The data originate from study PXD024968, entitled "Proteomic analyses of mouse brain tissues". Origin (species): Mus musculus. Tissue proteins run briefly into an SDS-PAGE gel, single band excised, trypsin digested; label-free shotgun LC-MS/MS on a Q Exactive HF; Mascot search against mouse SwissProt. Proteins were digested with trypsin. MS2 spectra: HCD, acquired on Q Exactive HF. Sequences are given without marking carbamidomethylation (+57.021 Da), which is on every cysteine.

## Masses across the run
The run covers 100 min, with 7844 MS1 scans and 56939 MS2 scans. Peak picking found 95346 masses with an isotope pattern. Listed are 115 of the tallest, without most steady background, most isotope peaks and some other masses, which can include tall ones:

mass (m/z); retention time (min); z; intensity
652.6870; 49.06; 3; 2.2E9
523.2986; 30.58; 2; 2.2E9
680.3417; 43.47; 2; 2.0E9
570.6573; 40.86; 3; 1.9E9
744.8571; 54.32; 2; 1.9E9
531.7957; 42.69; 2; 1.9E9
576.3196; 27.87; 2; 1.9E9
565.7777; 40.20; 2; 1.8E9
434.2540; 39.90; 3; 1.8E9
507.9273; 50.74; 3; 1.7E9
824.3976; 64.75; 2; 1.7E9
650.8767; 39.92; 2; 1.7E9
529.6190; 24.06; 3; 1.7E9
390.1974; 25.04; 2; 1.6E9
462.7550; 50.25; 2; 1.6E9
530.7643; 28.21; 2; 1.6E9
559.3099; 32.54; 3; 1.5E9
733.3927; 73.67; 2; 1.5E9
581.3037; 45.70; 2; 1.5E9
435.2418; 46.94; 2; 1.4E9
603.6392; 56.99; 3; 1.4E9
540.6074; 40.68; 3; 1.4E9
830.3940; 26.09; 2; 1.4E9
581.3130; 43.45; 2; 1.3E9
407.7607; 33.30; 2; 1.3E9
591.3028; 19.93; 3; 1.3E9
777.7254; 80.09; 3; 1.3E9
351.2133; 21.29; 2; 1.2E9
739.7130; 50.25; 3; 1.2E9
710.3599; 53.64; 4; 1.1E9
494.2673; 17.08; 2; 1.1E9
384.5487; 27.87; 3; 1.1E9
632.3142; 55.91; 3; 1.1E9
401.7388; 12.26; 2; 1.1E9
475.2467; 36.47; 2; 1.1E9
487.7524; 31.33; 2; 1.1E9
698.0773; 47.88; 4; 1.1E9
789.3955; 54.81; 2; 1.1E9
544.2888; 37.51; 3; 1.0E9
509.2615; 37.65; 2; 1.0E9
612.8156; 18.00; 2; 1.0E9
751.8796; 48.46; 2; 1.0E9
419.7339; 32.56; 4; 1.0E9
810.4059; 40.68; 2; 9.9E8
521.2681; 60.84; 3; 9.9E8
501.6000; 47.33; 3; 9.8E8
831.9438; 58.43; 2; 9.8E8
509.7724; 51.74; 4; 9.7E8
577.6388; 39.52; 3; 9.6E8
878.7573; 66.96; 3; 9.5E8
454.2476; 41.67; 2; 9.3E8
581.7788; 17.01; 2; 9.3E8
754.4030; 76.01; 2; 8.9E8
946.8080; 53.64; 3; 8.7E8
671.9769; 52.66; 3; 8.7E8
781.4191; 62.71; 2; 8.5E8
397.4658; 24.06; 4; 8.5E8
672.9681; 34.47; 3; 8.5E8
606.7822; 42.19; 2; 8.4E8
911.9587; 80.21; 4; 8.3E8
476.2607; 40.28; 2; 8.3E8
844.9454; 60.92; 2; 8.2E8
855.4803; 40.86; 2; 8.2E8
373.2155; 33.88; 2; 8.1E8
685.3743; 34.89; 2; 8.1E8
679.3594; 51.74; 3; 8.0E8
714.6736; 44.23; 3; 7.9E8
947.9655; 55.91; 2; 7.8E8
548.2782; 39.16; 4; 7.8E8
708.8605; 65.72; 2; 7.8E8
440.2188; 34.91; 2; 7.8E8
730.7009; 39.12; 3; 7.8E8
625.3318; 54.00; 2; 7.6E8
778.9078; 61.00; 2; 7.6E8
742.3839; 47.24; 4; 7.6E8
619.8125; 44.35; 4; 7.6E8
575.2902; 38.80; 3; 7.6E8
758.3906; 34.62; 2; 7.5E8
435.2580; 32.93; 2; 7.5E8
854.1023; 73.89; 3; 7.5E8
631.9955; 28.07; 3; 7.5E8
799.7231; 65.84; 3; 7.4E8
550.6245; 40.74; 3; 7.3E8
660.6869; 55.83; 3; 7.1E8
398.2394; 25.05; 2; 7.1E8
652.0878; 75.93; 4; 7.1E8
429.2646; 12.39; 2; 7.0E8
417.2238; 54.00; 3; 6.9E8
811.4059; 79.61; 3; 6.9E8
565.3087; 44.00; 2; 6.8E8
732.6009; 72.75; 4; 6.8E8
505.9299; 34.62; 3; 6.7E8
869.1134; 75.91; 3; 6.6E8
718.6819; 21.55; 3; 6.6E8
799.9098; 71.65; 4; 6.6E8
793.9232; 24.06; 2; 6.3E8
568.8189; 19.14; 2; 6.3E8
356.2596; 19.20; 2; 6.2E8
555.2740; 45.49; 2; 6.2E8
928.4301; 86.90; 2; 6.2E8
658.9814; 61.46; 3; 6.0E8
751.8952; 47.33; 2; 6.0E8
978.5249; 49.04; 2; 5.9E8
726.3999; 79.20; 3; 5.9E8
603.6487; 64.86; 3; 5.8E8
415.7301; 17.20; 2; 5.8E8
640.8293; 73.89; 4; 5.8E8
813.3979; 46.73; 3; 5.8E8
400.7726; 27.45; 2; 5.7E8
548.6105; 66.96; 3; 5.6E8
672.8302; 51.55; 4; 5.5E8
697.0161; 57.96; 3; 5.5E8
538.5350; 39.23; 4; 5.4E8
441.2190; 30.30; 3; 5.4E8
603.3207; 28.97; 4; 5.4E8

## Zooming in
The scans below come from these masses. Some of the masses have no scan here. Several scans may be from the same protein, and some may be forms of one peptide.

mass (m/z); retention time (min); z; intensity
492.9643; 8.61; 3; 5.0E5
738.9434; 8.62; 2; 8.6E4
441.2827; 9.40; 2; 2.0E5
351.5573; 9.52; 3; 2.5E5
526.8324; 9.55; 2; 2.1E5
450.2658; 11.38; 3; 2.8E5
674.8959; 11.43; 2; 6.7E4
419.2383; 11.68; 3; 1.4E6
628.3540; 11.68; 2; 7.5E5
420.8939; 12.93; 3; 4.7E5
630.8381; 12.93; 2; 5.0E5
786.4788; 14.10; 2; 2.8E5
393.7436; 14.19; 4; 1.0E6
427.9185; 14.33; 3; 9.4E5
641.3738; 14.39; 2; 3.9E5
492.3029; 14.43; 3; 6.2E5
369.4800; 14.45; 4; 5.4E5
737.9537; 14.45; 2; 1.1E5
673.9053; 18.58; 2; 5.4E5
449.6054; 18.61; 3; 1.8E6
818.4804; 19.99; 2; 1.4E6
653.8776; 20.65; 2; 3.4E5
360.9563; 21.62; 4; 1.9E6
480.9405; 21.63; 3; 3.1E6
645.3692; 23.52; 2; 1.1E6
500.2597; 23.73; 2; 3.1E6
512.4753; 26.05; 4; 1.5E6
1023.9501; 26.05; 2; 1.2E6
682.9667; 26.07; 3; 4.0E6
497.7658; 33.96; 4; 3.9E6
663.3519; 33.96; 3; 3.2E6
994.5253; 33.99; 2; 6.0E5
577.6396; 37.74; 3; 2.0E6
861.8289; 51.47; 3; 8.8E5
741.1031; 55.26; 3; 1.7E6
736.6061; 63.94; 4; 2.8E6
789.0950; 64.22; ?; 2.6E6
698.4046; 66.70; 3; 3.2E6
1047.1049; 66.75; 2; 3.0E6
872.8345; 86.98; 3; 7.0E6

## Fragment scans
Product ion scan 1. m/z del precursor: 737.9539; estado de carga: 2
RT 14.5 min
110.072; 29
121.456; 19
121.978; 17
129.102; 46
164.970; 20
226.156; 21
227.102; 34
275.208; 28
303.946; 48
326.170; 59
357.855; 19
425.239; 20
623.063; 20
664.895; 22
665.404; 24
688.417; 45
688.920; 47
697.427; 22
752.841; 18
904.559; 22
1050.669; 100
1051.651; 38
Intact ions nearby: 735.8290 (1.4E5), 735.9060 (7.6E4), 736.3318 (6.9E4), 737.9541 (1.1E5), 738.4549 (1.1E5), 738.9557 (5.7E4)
ID: VPEVPKKPVPEKK (prob. 99%)
Interpreted peaks: 129.102 -> y1-H2O; 226.156 -> internal PK; 227.102 -> internal PE; 275.208 -> y2; 326.170 -> b3; 425.239 -> b4; 664.895 -> b12++; 688.417 -> y12++; 688.920 -> y12++ iso1; 697.427 -> y6; 1050.669 -> y9

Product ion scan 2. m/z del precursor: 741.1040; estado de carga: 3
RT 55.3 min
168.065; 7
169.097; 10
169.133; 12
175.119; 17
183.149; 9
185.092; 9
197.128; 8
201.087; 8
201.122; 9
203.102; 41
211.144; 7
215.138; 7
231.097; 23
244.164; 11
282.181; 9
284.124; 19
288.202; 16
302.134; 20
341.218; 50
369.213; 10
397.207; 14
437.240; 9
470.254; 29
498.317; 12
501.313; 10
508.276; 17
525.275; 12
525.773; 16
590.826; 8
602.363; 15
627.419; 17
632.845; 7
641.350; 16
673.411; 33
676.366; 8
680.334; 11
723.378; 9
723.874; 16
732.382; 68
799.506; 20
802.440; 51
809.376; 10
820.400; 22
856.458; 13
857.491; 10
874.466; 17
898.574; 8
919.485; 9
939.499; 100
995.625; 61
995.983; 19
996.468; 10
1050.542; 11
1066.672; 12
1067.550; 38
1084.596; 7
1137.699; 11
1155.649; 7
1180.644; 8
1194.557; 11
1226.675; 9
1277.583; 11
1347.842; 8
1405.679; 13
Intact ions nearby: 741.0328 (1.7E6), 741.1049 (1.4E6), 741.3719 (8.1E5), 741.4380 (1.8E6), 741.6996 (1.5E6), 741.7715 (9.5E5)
ID: APPIEPAPTPIAAPVTAPVVGKK (prob. 90%)
Interpreted peaks: 169.097 -> b2; 282.181 -> internal PIA; 341.218 -> y7-NH3++; 369.213 -> internal APVT; 437.240 -> internal PPIE; 498.317 -> y10++; 508.276 -> b5; 627.419 -> y6; 676.366 -> b7; 799.506 -> y8; 856.458 -> b9-H2O; 874.466 -> b9; 898.574 -> y9; 995.625 -> y10; 1066.672 -> y11; 1084.596 -> b11; 1137.699 -> y12; 1155.649 -> b12; 1226.675 -> b13; 1347.842 -> y14

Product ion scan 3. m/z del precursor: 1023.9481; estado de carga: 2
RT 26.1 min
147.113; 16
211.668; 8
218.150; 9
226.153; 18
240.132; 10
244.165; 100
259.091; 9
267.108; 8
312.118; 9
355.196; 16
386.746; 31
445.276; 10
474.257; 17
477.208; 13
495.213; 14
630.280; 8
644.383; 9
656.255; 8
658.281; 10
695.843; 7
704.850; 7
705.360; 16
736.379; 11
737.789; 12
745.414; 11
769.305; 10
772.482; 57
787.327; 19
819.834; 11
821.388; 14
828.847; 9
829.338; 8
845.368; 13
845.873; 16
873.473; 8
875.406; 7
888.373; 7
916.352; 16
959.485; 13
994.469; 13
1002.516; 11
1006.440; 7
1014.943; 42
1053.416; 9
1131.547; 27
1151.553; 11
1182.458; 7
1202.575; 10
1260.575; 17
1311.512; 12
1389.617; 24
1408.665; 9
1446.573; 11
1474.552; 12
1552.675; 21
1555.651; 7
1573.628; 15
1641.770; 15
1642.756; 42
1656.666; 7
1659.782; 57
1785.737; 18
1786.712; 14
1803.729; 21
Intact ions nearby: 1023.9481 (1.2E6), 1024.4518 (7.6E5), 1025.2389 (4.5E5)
ID: EVEHYEEHEEYVTEPK (prob. 99%)
Interpreted peaks: 147.113 -> y1; 226.153 -> y2-H2O; 244.165 -> y2; 259.091 -> internal EE; 267.108 -> internal EH; 355.196 -> y3-H2O; 474.257 -> y4; 477.208 -> b4-H2O; 495.213 -> b4; 656.255 -> b10++; 658.281 -> b5; 736.379 -> y6; 737.789 -> b11++; 769.305 -> b6-H2O; 787.327 -> b6; 828.847 -> b13-H2O++; 845.368 -> y13++; 845.873 -> y13++ iso1; 888.373 -> a7; 916.352 -> b7; 994.469 -> y8; 1014.943 -> prec-H2O++; 1053.416 -> b8; 1131.547 -> y9; 1182.458 -> b9; 1260.575 -> y10; 1311.512 -> b10; 1389.617 -> y11; 1446.573 -> a11; 1474.552 -> b11; 1552.675 -> y12; 1555.651 -> b12-H2O; 1573.628 -> b12; 1656.666 -> b13-H2O; 1785.737 -> b14-H2O; 1803.729 -> b14

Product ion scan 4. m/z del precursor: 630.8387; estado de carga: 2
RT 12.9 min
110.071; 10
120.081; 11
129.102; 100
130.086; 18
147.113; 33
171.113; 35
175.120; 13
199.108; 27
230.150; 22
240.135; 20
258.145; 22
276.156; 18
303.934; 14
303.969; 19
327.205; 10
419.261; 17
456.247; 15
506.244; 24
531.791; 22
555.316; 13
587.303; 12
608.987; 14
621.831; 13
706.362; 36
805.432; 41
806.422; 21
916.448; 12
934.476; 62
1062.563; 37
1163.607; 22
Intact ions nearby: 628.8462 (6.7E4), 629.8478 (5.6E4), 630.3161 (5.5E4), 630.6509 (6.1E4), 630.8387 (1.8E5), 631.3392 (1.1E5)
ID: PTKEVTVTEEK (prob. 99%)
Interpreted peaks: 129.102 -> y1-H2O; 130.086 -> y1-NH3; 147.113 -> y1; 171.113 -> a2; 199.108 -> b2; 230.150 -> internal TK; 258.145 -> y2-H2O; 276.156 -> y2; 327.205 -> b3; 456.247 -> b4; 506.244 -> y4; 531.791 -> y9++; 555.316 -> b5; 587.303 -> y5-H2O; 621.831 -> prec-H2O++; 706.362 -> y6; 805.432 -> y7; 934.476 -> y8; 1062.563 -> y9; 1163.607 -> y10

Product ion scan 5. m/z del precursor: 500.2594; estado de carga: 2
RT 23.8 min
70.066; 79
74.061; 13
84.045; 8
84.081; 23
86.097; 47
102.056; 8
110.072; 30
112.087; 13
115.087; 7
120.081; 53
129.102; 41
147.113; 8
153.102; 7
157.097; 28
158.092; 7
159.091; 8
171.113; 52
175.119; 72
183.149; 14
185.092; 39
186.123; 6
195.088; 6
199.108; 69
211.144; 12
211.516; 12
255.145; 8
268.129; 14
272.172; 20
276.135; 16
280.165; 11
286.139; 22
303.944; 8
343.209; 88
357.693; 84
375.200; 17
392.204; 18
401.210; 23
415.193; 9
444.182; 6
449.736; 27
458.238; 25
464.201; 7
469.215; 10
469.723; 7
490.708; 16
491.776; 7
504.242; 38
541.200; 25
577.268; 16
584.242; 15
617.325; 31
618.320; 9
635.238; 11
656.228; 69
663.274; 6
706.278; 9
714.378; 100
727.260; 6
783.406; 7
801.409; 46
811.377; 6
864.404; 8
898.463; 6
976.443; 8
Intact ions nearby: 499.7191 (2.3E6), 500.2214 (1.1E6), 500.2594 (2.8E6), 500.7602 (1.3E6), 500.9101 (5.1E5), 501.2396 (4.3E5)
ID: TPSPIEAER (prob. 99%)
Interpreted peaks: 70.066 -> Imm-P; 74.061 -> a1; 84.045 -> Imm-E-H2O; 86.097 -> Imm-L/I; 102.056 -> Imm-E; 112.087 -> Imm-R-NH3; 157.097 -> internal PS-CO; 158.092 -> y1-NH3; 171.113 -> a2; 175.119 -> y1; 183.149 -> internal PI-CO; 185.092 -> internal PS; 199.108 -> b2; 211.144 -> internal PI; 268.129 -> b3-H2O; 286.139 -> b3; 357.693 -> y6++; 375.200 -> y3; 392.204 -> y7-H2O++; 401.210 -> y7++; 449.736 -> y8++; 504.242 -> y4; 617.325 -> y5; 714.378 -> y6; 783.406 -> y7-H2O; 801.409 -> y7; 898.463 -> y8

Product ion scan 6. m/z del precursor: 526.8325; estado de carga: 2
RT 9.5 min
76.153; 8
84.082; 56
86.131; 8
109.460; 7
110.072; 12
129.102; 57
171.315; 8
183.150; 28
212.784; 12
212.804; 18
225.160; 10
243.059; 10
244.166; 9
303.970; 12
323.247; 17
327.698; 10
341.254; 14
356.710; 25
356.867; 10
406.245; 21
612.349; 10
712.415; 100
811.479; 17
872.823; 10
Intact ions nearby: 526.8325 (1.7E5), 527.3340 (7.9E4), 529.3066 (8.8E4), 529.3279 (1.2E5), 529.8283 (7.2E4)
ID: KIVPQKPSR (prob. 90%)
Interpreted peaks: 84.082 -> Imm-K-NH3; 225.160 -> b2-NH3; 323.247 -> b3-H2O; 341.254 -> b3; 356.710 -> y6++; 406.245 -> y7++; 712.415 -> y6; 811.479 -> y7

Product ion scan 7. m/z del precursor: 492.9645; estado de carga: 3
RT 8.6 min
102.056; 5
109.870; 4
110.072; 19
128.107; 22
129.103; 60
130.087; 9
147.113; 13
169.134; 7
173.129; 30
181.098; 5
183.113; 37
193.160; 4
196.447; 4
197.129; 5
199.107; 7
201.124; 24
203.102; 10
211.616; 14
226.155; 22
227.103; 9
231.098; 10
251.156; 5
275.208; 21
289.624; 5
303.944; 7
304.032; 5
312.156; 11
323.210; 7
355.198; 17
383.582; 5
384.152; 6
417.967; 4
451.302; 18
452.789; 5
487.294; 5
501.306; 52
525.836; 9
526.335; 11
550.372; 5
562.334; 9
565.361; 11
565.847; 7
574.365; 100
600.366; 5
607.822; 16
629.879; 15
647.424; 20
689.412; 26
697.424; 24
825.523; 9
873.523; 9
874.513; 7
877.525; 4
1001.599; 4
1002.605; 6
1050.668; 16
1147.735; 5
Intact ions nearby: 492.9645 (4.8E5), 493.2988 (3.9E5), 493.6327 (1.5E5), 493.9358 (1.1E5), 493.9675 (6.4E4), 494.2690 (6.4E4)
ID: VTEPPKKPVPEKK (prob. 99%)
Interpreted peaks: 102.056 -> Imm-E; 129.103 -> y1-H2O; 130.087 -> y1-NH3; 147.113 -> y1; 169.134 -> internal PV-CO; 173.129 -> a2; 183.113 -> b2-H2O; 197.129 -> internal PV; 199.107 -> internal EP-CO; 201.124 -> b2; 203.102 -> internal TE-CO; 226.155 -> internal PK; 227.103 -> internal EP; 231.098 -> internal TE; 251.156 -> y4++; 275.208 -> y2; 312.156 -> b3-H2O; 323.210 -> internal PPK; 355.198 -> internal PEK; 451.302 -> internal PPKK; 487.294 -> prec-NH3+++; 501.306 -> y4; 525.836 -> y9++; 526.335 -> y9++ iso1; 550.372 -> internal PKKPV; 565.361 -> y10-H2O++; 565.847 -> y10-NH3++; 574.365 -> y10++; 600.366 -> y5; 629.879 -> y11-H2O++; 647.424 -> internal PPKKPV; 689.412 -> y12++; 697.424 -> y6; 825.523 -> y7; 877.525 -> b8; 1050.668 -> y9; 1147.735 -> y10

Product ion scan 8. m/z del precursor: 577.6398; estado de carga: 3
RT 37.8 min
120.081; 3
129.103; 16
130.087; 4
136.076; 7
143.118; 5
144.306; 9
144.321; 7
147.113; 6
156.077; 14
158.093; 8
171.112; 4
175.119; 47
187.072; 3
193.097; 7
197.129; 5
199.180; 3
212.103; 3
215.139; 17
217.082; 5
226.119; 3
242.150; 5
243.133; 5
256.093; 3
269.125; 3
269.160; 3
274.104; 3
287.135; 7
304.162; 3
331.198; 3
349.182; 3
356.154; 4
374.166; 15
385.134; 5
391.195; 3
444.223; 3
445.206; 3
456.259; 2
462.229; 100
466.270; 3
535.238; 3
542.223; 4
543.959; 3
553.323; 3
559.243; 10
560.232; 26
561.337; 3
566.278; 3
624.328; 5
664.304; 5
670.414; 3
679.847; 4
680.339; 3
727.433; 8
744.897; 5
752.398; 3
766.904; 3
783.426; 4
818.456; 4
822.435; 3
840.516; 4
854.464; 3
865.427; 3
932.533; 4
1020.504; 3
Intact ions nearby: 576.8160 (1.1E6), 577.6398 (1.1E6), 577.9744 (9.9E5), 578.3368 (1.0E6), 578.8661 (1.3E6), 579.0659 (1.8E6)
ID: EIIQVQKEVHEELH (prob. 75%)
Interpreted peaks: 156.077 -> y1; 215.139 -> a2; 243.133 -> b2; 269.160 -> y2; 466.270 -> b4-H2O; 566.278 -> y9-NH3++; 624.328 -> y10++; 664.304 -> y5; 679.847 -> y11-NH3++; 744.897 -> y12++; 1020.504 -> y8

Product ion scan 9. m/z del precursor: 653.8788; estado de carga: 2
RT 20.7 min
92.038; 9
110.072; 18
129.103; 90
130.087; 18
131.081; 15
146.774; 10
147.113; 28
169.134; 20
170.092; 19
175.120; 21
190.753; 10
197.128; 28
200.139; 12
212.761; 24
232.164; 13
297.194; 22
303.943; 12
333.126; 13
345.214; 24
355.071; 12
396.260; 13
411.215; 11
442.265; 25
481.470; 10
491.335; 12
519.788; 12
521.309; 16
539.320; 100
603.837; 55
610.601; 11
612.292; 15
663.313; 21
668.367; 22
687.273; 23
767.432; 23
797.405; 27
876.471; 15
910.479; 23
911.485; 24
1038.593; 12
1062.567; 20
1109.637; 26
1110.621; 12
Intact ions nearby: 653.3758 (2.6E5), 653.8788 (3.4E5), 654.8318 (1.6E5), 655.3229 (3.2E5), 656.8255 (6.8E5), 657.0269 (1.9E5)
ID: VPAKIEEPPPTK picked at isotope +1 (prob. 99%)
Interpreted peaks: 129.103 -> y1-H2O; 130.087 -> y1-NH3; 147.113 -> y1; 169.134 -> a2; 197.128 -> b2; 200.139 -> internal AK; 297.194 -> internal PAK; 345.214 -> y3; 396.260 -> b4; 442.265 -> y4; 491.335 -> b5-H2O; 519.788 -> y9++; 521.309 -> y5-H2O; 539.320 -> y5; 603.837 -> y11++; 668.367 -> y6; 767.432 -> b7; 797.405 -> y7; 910.479 -> y8; 911.485 -> y8 iso1; 1038.593 -> y9; 1109.637 -> y10

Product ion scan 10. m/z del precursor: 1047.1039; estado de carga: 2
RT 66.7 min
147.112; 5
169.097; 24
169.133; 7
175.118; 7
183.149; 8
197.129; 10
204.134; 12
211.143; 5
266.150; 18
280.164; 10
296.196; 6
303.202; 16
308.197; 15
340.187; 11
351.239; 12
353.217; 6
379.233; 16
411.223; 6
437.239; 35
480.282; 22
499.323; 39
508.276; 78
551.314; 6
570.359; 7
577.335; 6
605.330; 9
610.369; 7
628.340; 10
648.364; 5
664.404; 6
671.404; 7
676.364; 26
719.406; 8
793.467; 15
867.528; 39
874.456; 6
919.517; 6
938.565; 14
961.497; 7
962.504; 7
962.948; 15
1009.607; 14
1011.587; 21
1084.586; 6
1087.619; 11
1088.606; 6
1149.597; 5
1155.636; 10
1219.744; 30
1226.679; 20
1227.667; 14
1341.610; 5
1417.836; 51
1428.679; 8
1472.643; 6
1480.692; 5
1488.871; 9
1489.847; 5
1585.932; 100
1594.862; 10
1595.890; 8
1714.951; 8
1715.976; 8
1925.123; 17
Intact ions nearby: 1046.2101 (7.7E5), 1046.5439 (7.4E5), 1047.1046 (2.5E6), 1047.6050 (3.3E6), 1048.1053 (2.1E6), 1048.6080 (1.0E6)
Relative to scan 2, the neutral mass is about 128.10 Da lighter. Shared peaks include that scan's b2, b5, b7, b9, b12 and b13. Shifted by that mass: that scan's y6 to 499.323 (y5 here), y8 to 671.404 (y7 here), y10 to 867.528 (y9 here), y11 to 938.565 (y10 here), y12 to 1009.607 (y11 here).
ID: APPIEPAPTPIAAPVTAPVVGK (prob. 99%)
Interpreted peaks: 147.112 -> y1; 169.097 -> b2; 169.133 -> internal PV-CO; 183.149 -> internal PI-CO; 197.129 -> internal PV; 204.134 -> y2; 211.143 -> internal PI; 266.150 -> b3; 296.196 -> internal PVV; 303.202 -> y3; 308.197 -> internal PPI; 340.187 -> internal PIE; 351.239 -> a4; 353.217 -> internal PIAA; 379.233 -> b4; 411.223 -> internal IEPA; 437.239 -> internal PPIE; 480.282 -> a5; 499.323 -> y5; 508.276 -> b5; 551.314 -> internal PTPIAA; 570.359 -> y6; 577.335 -> a6; 605.330 -> b6; 610.369 -> y13++; 671.404 -> y7; 676.364 -> b7; 793.467 -> y17++; 867.528 -> y9; 874.456 -> b9; 938.565 -> y10; 1009.607 -> y11; 1011.587 -> y21++; 1155.636 -> b12; 1219.744 -> y13; 1226.679 -> b13; 1417.836 -> y15; 1488.871 -> y16; 1585.932 -> y17; 1594.862 -> b17; 1714.951 -> y18; 1925.123 -> y20

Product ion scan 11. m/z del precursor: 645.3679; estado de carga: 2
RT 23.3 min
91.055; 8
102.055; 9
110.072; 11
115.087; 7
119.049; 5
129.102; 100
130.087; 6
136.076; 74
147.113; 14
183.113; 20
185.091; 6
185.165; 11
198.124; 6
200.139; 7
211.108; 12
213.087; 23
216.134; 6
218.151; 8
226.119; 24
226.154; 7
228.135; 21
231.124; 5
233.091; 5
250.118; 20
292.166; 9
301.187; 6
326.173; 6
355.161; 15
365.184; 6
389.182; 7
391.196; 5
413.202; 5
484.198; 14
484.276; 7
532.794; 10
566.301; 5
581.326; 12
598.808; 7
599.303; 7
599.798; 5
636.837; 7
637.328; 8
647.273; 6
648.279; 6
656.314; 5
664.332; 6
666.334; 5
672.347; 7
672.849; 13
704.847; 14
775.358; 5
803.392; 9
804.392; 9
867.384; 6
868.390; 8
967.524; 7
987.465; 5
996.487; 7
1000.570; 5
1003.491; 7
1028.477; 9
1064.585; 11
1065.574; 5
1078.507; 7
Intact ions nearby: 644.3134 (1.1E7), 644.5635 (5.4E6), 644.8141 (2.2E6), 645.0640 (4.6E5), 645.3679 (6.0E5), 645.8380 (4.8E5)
ID: KPPPPTPM(+15.99)IPAK (prob. 90%)
Interpreted peaks: 129.102 -> y1-H2O; 130.087 -> y1-NH3; 147.113 -> y1; 200.139 -> y2-H2O; 218.151 -> y2; 226.154 -> b2; 484.276 -> y9++; 532.794 -> y10++; 581.326 -> y11++; 967.524 -> y9; 1064.585 -> y10

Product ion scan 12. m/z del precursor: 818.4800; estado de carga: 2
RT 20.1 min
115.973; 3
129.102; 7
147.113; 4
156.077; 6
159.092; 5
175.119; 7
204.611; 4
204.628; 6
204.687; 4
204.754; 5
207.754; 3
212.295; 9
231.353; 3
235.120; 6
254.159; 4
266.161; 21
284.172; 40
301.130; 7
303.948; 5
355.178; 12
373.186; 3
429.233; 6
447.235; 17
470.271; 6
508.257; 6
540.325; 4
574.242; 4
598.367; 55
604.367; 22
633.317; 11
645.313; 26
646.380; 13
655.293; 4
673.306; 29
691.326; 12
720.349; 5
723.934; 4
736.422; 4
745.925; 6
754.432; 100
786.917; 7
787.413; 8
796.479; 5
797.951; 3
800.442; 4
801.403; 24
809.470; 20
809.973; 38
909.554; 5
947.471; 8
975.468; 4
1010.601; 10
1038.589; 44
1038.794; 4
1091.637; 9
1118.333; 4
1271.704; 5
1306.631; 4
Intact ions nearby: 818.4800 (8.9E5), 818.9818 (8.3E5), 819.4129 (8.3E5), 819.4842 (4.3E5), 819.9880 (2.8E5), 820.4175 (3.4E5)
ID: VSIEVPKREPRPTK (prob. 90%)
Interpreted peaks: 129.102 -> y1-H2O; 147.113 -> y1; 429.233 -> b4; 598.367 -> y5; 604.367 -> y10++; 646.380 -> b11++; 736.422 -> b7-NH3; 809.470 -> prec-H2O++; 809.973 -> prec-NH3++; 909.554 -> b8; 1010.601 -> a9; 1038.589 -> b9; 1091.637 -> y9-NH3

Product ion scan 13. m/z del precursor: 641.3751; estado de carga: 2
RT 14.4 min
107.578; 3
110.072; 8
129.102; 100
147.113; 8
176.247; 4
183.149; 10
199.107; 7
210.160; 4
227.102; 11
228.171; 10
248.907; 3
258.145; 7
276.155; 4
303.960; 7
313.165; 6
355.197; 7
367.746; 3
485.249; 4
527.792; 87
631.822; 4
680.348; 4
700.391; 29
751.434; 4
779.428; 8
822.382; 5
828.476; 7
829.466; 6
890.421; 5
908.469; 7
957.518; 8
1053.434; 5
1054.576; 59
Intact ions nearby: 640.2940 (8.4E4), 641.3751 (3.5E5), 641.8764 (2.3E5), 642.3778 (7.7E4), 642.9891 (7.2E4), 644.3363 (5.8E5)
ID: KVPEKPEVVEK (prob. 99%)
Interpreted peaks: 129.102 -> y1-H2O; 147.113 -> y1; 199.107 -> internal PE-CO; 210.160 -> b2-H2O; 227.102 -> internal PE; 228.171 -> b2; 258.145 -> y2-H2O; 276.155 -> y2; 355.197 -> internal PEK; 527.792 -> y9++; 700.391 -> y6; 828.476 -> y7; 957.518 -> y8; 1054.576 -> y9

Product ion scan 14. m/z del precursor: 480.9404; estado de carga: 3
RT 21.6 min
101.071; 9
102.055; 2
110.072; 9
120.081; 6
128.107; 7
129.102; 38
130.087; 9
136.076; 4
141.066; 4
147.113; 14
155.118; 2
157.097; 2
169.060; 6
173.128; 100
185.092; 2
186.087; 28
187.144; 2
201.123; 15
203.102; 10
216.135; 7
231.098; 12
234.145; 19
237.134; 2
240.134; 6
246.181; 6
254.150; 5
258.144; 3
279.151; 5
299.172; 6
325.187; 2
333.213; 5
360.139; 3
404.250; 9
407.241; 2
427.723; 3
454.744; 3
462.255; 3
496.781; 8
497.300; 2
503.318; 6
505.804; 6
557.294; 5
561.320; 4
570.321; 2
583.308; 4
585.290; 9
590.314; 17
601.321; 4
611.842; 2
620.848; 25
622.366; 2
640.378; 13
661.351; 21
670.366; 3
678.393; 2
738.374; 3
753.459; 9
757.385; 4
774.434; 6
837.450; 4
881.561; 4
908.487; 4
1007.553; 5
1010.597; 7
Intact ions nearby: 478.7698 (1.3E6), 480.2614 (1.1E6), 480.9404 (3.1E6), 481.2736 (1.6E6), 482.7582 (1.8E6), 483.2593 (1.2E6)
ID: TVTEEKIHVAVSK (prob. 99%)
Interpreted peaks: 102.055 -> Imm-E; 110.072 -> Imm-H; 129.102 -> y1-H2O; 130.087 -> y1-NH3; 147.113 -> y1; 173.128 -> a2; 201.123 -> b2; 203.102 -> internal TE-CO; 216.135 -> y2-H2O; 231.098 -> internal TE; 234.145 -> y2; 237.134 -> internal HV; 240.134 -> internal EK-H2O; 258.144 -> internal EK; 333.213 -> y3; 360.139 -> internal TEE; 404.250 -> y4; 407.241 -> internal HVAV; 503.318 -> y5; 505.804 -> y9++; 561.320 -> y10-H2O++; 570.321 -> y10++; 611.842 -> y11-H2O++; 620.848 -> y11++; 622.366 -> y6-H2O; 640.378 -> y6; 753.459 -> y7; 881.561 -> y8; 1010.597 -> y9
Probably mixed in: ANIAGATDVK, charge 2, m/z 480.26; its peaks: 186.087 -> b2; 246.181 -> y2; 299.172 -> b3; 462.255 -> y4; 590.314 -> y6; 661.351 -> y7; 774.434 -> y8

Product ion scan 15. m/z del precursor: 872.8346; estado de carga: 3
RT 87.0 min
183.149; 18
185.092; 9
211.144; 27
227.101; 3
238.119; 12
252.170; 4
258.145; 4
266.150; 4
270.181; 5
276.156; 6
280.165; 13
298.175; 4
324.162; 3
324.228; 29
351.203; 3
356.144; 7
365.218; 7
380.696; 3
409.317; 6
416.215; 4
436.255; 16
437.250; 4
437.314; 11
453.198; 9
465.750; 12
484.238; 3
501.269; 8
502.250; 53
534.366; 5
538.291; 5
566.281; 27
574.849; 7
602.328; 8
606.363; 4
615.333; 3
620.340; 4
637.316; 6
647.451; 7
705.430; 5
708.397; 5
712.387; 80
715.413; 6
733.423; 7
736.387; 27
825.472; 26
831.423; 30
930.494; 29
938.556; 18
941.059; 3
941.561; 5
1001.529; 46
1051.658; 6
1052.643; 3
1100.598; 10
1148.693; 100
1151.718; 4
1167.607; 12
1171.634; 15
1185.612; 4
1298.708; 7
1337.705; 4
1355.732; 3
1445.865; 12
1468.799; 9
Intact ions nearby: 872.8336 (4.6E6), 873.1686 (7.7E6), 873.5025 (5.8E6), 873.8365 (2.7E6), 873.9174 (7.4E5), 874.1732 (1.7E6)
ID: AVPPEEIPPAVAPSIPLLLPLPEEK (prob. 99%)
Interpreted peaks: 183.149 -> internal IP-CO; 185.092 -> internal PS; 211.144 -> internal IP; 227.101 -> internal PE; 258.145 -> y2-H2O; 266.150 -> internal PPA; 276.156 -> y2; 280.165 -> internal PSI-H2O; 298.175 -> internal PSI; 324.228 -> internal IPL; 356.144 -> internal PEE; 365.218 -> b4; 436.255 -> internal PPAVA; 437.314 -> internal IPLL; 453.198 -> internal PPEE; 484.238 -> y4-H2O; 502.250 -> y4; 534.366 -> internal PLLLP; 566.281 -> internal PPEEI; 574.849 -> y10++; 615.333 -> y5; 647.451 -> internal PLLLPL; 708.397 -> a7; 712.387 -> y6; 736.387 -> b7; 825.472 -> y7; 930.494 -> b9; 938.556 -> y8; 941.059 -> y18++; 941.561 -> y18++ iso1; 1001.529 -> b10; 1100.598 -> b11; 1148.693 -> y10; 1171.634 -> b12; 1337.705 -> b14-H2O; 1355.732 -> b14; 1445.865 -> y13; 1468.799 -> b15

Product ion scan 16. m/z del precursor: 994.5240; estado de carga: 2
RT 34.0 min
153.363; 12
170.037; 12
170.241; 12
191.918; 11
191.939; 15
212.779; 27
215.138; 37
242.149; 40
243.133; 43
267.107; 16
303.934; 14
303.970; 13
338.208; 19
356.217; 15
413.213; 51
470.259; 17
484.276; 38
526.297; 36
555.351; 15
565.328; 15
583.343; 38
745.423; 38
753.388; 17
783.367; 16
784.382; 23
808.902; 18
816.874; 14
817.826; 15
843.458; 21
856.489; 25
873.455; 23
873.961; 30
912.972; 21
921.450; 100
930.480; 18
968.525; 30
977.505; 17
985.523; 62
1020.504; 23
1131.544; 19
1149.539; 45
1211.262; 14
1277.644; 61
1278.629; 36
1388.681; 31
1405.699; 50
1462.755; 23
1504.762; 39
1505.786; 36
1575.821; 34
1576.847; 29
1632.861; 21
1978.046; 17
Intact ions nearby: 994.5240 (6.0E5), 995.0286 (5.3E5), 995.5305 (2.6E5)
ID: EIIQVQKEVHEELHEK (prob. 99%)
Interpreted peaks: 215.138 -> a2; 242.149 -> internal IQ; 243.133 -> b2; 267.107 -> internal HE; 338.208 -> b3-H2O; 356.217 -> b3; 413.213 -> y3; 484.276 -> b4; 526.297 -> y4; 555.351 -> a5; 565.328 -> b5-H2O; 583.343 -> b5; 784.382 -> y6; 873.455 -> y14++; 873.961 -> y14++ iso1; 912.972 -> b15-NH3++; 921.450 -> y7; 968.525 -> b8; 985.523 -> prec-H2O++; 1020.504 -> y8; 1131.544 -> y9-H2O; 1149.539 -> y9; 1277.644 -> y10; 1388.681 -> y11-NH3; 1405.699 -> y11; 1462.755 -> b12; 1504.762 -> y12; 1575.821 -> b13

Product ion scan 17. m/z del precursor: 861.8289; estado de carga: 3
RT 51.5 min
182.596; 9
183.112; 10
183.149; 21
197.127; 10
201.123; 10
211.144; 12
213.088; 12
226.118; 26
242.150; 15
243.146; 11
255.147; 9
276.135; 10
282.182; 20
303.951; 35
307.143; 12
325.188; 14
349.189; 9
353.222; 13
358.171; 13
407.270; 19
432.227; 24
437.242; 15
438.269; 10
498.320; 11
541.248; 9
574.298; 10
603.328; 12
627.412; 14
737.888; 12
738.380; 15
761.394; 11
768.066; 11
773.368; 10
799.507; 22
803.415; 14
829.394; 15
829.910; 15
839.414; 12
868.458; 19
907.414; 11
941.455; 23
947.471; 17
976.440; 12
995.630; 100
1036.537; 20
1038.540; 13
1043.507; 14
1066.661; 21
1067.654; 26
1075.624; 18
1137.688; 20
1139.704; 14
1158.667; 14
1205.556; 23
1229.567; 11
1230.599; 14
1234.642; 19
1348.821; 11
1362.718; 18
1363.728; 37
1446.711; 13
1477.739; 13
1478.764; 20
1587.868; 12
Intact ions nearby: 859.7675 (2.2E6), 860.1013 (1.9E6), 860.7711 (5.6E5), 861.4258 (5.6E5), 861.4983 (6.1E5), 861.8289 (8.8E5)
ID: TMKAPPIEPAPTPIAAPVTAPVVGKK picked at isotope +2 (prob. 90%)
Interpreted peaks: 282.182 -> internal PIA; 432.227 -> b4; 437.242 -> internal PPIE; 498.320 -> y10++; 627.412 -> y6; 799.507 -> y8; 868.458 -> b8; 995.630 -> y10; 1036.537 -> b10; 1066.661 -> y11; 1075.624 -> y22++; 1137.688 -> y12; 1234.642 -> b12

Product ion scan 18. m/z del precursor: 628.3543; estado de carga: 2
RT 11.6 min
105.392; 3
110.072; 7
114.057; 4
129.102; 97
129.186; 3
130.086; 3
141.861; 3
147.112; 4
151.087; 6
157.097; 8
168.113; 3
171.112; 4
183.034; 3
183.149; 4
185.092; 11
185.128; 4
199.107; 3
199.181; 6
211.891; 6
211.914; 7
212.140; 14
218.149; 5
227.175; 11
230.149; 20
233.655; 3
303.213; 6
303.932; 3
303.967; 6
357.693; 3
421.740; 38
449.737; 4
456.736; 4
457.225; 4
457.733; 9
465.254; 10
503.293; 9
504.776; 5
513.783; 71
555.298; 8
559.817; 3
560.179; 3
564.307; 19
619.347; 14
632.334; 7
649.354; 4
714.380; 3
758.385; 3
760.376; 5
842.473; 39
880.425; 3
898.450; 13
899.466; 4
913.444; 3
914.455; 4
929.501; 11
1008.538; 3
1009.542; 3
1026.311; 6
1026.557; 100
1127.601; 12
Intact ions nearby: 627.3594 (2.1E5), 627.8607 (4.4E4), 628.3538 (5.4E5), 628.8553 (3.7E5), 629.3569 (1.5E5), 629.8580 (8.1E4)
ID: KTPSPIEAERK (prob. 99%)
Interpreted peaks: 129.102 -> y1-H2O; 130.086 -> y1-NH3; 147.112 -> y1; 157.097 -> internal PS-CO; 171.112 -> internal TP-CO; 185.092 -> internal PS; 199.107 -> internal TP; 212.140 -> b2-H2O; 230.149 -> b2; 303.213 -> y2; 421.740 -> y7++; 456.736 -> y8-NH3++; 465.254 -> y8++; 503.293 -> y4; 504.776 -> y9-H2O++; 513.783 -> y9++; 555.298 -> b10++; 564.307 -> y10++; 619.347 -> prec-H2O++; 632.334 -> y5; 842.473 -> y7; 929.501 -> y8; 1008.538 -> y9-H2O; 1009.542 -> y9-H2O iso1; 1026.557 -> y9; 1127.601 -> y10

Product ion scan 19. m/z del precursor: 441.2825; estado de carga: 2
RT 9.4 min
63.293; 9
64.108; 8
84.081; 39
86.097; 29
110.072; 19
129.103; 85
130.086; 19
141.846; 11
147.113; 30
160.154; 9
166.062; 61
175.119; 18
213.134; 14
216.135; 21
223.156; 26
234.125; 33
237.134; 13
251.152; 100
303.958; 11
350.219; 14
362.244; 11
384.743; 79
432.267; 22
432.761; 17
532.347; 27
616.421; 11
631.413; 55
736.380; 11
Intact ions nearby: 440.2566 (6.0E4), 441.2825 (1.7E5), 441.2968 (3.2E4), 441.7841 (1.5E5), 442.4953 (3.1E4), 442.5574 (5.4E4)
ID: IHVAVSKK (prob. 99%)
Interpreted peaks: 84.081 -> Imm-K-NH3; 86.097 -> Imm-L/I; 110.072 -> Imm-H; 129.103 -> y1-H2O; 130.086 -> y1-NH3; 147.113 -> y1; 216.135 -> internal SK; 223.156 -> a2; 237.134 -> internal HV; 251.152 -> b2; 350.219 -> b3; 362.244 -> y3; 384.743 -> y7++; 532.347 -> y5; 631.413 -> y6

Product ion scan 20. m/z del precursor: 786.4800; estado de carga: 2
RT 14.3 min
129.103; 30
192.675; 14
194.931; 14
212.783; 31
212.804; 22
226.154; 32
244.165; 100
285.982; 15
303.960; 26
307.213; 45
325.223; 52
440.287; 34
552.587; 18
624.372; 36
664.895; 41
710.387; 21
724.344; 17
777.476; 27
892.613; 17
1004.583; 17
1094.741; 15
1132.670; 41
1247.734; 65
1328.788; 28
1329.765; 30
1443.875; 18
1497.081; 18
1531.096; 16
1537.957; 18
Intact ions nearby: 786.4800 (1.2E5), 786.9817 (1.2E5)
ID: KPVPEEKKPVPVPK (prob. 90%)
Interpreted peaks: 129.103 -> y1-H2O; 226.154 -> b2; 244.165 -> y2; 307.213 -> b3-H2O; 325.223 -> b3; 440.287 -> y4; 624.372 -> y11++; 664.895 -> b12++; 777.476 -> prec-H2O++; 1132.670 -> b10; 1247.734 -> y11; 1328.788 -> b12; 1329.765 -> y12-NH3; 1443.875 -> y13

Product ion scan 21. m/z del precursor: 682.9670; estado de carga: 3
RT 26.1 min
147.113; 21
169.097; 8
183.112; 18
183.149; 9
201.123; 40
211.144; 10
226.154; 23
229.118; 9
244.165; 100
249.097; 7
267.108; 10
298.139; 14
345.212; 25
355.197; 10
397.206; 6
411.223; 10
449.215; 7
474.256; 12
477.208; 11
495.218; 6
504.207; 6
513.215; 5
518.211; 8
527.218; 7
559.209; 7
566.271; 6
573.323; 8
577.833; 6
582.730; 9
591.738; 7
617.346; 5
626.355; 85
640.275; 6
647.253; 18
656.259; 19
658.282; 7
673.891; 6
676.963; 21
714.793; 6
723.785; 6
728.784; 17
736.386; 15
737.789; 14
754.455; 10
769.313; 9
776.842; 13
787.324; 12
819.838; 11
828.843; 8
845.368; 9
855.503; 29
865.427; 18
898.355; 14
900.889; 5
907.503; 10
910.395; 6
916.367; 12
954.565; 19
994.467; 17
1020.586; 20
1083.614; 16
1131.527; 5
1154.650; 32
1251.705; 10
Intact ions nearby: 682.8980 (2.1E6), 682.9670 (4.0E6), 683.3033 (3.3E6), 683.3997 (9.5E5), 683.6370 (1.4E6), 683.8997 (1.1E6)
The same neutral mass as scan 3, at another charge and at about the same time. Shared peaks include scan 3's b11++, y1, y2, y4, y6, y8, y9 and y13++.
ID: EVEHYEEHEEYVTEPK (prob. 99%)
Interpreted peaks: 147.113 -> y1; 201.123 -> a2; 226.154 -> y2-H2O; 229.118 -> b2; 244.165 -> y2; 249.097 -> internal EH-H2O; 267.108 -> internal EH; 355.197 -> y3-H2O; 474.256 -> y4; 477.208 -> b4-H2O; 495.218 -> b4; 518.211 -> b8-H2O++; 527.218 -> b8++; 566.271 -> y9++; 573.323 -> y5; 582.730 -> b9-H2O++; 591.738 -> b9++; 640.275 -> b5-H2O; 647.253 -> b10-H2O++; 656.259 -> b10++; 658.282 -> b5; 676.963 -> prec-H2O+++; 728.784 -> b11-H2O++; 736.386 -> y6; 737.789 -> b11++; 769.313 -> b6-H2O; 776.842 -> y12++; 787.324 -> b6; 828.843 -> b13-H2O++; 845.368 -> y13++; 865.427 -> y7; 898.355 -> b7-H2O; 900.889 -> y14-H2O++; 916.367 -> b7; 994.467 -> y8; 1131.527 -> y9

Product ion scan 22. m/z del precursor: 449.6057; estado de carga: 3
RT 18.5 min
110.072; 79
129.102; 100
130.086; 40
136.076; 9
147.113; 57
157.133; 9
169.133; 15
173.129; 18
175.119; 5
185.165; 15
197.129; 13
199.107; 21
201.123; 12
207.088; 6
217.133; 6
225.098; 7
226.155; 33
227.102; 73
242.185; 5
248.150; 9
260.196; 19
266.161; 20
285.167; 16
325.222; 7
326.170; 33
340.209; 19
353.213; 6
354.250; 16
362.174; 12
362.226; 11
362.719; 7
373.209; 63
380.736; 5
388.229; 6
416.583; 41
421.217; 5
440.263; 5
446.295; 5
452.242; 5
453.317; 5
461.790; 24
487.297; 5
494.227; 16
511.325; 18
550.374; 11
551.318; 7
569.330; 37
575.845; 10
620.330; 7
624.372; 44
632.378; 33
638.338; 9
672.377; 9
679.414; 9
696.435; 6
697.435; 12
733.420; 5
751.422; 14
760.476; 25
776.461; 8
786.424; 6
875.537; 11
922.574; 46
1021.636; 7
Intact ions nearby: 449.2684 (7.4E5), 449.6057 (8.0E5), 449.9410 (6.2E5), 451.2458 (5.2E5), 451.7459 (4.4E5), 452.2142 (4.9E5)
Relative to scan 1, this peptide measures about 128.10 Da lighter. Recurring here: scan 1's b3. Moved by the same mass, divided by the ion's charge: that scan's y2 to 147.113 (y1 here), y6 to 569.330 (y5 here), y9 to 922.574 (y8 here), y12++ to 624.372 (y11++ here).
ID: VPEVPKKPVPEK (prob. 99%)
Interpreted peaks: 129.102 -> y1-H2O; 130.086 -> y1-NH3; 147.113 -> y1; 169.133 -> a2; 197.129 -> b2; 199.107 -> internal PE-CO; 226.155 -> internal PK; 227.102 -> internal PE; 285.167 -> y5++; 325.222 -> internal VPK; 326.170 -> b3; 340.209 -> y6-H2O++; 354.250 -> internal PKK; 373.209 -> y3; 380.736 -> b7-H2O++; 416.583 -> y11+++; 453.317 -> internal VPKK; 461.790 -> y8++; 511.325 -> y9++; 550.374 -> internal PKKPV; 551.318 -> y5-H2O; 569.330 -> y5; 575.845 -> y10++; 624.372 -> y11++; 632.378 -> b6-H2O; 679.414 -> y6-H2O; 760.476 -> b7-H2O; 875.537 -> b8; 922.574 -> y8; 1021.636 -> y9
Probably mixed in: HKWSVLK, charge 2, m/z 449.27; its peaks: 260.196 -> y2; 266.161 -> b2; 446.295 -> y4; 452.242 -> b3; 638.338 -> b5; 751.422 -> b6

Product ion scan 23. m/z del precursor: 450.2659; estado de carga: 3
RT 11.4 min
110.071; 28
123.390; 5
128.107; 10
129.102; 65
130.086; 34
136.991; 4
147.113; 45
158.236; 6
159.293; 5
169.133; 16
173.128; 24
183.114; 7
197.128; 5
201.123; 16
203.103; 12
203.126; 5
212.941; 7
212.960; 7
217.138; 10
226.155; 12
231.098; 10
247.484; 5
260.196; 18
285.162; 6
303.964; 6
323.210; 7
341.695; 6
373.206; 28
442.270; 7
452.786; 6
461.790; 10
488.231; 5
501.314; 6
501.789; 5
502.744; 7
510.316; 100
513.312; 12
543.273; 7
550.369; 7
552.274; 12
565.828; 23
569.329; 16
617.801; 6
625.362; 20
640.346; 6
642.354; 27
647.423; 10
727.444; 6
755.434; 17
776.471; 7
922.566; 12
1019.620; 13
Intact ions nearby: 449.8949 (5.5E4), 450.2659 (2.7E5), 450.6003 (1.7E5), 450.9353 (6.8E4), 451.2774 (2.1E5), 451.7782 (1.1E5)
Relative to scan 7, this peptide measures about 128.10 Da lighter. Shared peaks include scan 7's b2 and y1. Shifted by that mass, divided by the ion's charge: scan 7's y4 to 373.206 (y3 here), y6 to 569.329 (y5 here), y9 to 922.566 (y8 here), y9++ to 461.790 (y8++ here), y10 to 1019.620 (y9 here).
ID: VTEPPKKPVPEK (prob. 99%)
Interpreted peaks: 129.102 -> y1-H2O; 130.086 -> y1-NH3; 147.113 -> y1; 169.133 -> internal PV-CO; 173.128 -> a2; 183.114 -> b2-H2O; 197.128 -> internal PV; 201.123 -> b2; 203.103 -> internal TE-CO; 226.155 -> internal PK; 231.098 -> internal TE; 323.210 -> internal PPK; 373.206 -> y3; 452.786 -> y8-H2O++; 461.790 -> y8++; 501.314 -> y9-H2O++; 510.316 -> y9++; 550.369 -> internal PKKPV; 565.828 -> y10-H2O++; 569.329 -> y5; 625.362 -> y11++; 647.423 -> internal PPKKPV; 922.566 -> y8; 1019.620 -> y9

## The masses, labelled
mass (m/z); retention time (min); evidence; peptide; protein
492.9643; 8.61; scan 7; VTEPPKKPVPEKK; Ttn
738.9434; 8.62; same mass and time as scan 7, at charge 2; VTEPPKKPVPEKK; Ttn
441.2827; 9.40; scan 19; IHVAVSKK; Ttn
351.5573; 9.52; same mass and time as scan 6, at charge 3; KIVPQKPSR; Ttn
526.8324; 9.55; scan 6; KIVPQKPSR; Ttn
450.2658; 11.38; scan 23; VTEPPKKPVPEK; Ttn
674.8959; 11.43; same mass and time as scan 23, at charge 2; VTEPPKKPVPEK; Ttn
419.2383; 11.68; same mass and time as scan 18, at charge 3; KTPSPIEAERK; Ttn
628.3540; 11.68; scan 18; KTPSPIEAERK; Ttn
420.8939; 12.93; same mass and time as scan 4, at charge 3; PTKEVTVTEEK; Ttn
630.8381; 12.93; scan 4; PTKEVTVTEEK; Ttn
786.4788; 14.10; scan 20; KPVPEEKKPVPVPK; Ttn
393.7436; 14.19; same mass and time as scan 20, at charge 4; KPVPEEKKPVPVPK; Ttn
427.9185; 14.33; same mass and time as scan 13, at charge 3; KVPEKPEVVEK; Ttn
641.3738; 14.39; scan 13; KVPEKPEVVEK; Ttn
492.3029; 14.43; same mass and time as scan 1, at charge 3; VPEVPKKPVPEKK; Ttn
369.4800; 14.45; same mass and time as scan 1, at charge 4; VPEVPKKPVPEKK; Ttn
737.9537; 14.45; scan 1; VPEVPKKPVPEKK; Ttn
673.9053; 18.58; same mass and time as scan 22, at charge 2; VPEVPKKPVPEK; Ttn
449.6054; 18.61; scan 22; VPEVPKKPVPEK; Ttn
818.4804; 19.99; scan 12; VSIEVPKREPRPTK; Ttn
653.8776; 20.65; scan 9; VPAKIEEPPPTK picked at isotope +1; Ttn
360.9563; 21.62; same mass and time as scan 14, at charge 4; TVTEEKIHVAVSK; Ttn
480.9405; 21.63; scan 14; TVTEEKIHVAVSK; Ttn
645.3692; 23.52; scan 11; KPPPPTPM(+15.99)IPAK; Ttn
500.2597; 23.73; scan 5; TPSPIEAER; Ttn
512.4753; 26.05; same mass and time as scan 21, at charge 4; EVEHYEEHEEYVTEPK; Ttn
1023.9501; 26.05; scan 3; EVEHYEEHEEYVTEPK; Ttn
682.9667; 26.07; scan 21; EVEHYEEHEEYVTEPK; Ttn
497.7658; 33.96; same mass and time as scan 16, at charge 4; EIIQVQKEVHEELHEK; Ttn
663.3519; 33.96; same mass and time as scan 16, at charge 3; EIIQVQKEVHEELHEK; Ttn
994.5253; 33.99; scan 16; EIIQVQKEVHEELHEK; Ttn
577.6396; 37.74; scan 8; EIIQVQKEVHEELH (uncertain); Ttn, if the peptide is right
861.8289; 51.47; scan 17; TMKAPPIEPAPTPIAAPVTAPVVGKK picked at isotope +2; Ttn
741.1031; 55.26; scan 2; APPIEPAPTPIAAPVTAPVVGKK; Ttn
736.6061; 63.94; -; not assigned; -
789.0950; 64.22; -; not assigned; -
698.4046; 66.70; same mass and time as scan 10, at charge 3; APPIEPAPTPIAAPVTAPVVGK; Ttn
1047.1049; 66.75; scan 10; APPIEPAPTPIAAPVTAPVVGK; Ttn
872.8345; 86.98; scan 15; AVPPEEIPPAVAPSIPLLLPLPEEK; Ttn

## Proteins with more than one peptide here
- Scans 1, 2, 3, 4, 5, 6, 7, 9, 10, 11, 12, 13, 14, 15, 16, 17, 18, 19, 20, 21, 22 and 23: 21 peptides of Titin (Ttn, A2ASS6). These scans cover residues 9839-9863, 9900-9911, 10035-10050, 10098-10106, 10154-10167, 10443-10454, 10578-10599, 10649-10664, 10860-10873, 10936-10948, 12356-12368, 12698-12708, 12821-12846 and 12868-12878 of its 35213 residues. Scan 8 may belong here too.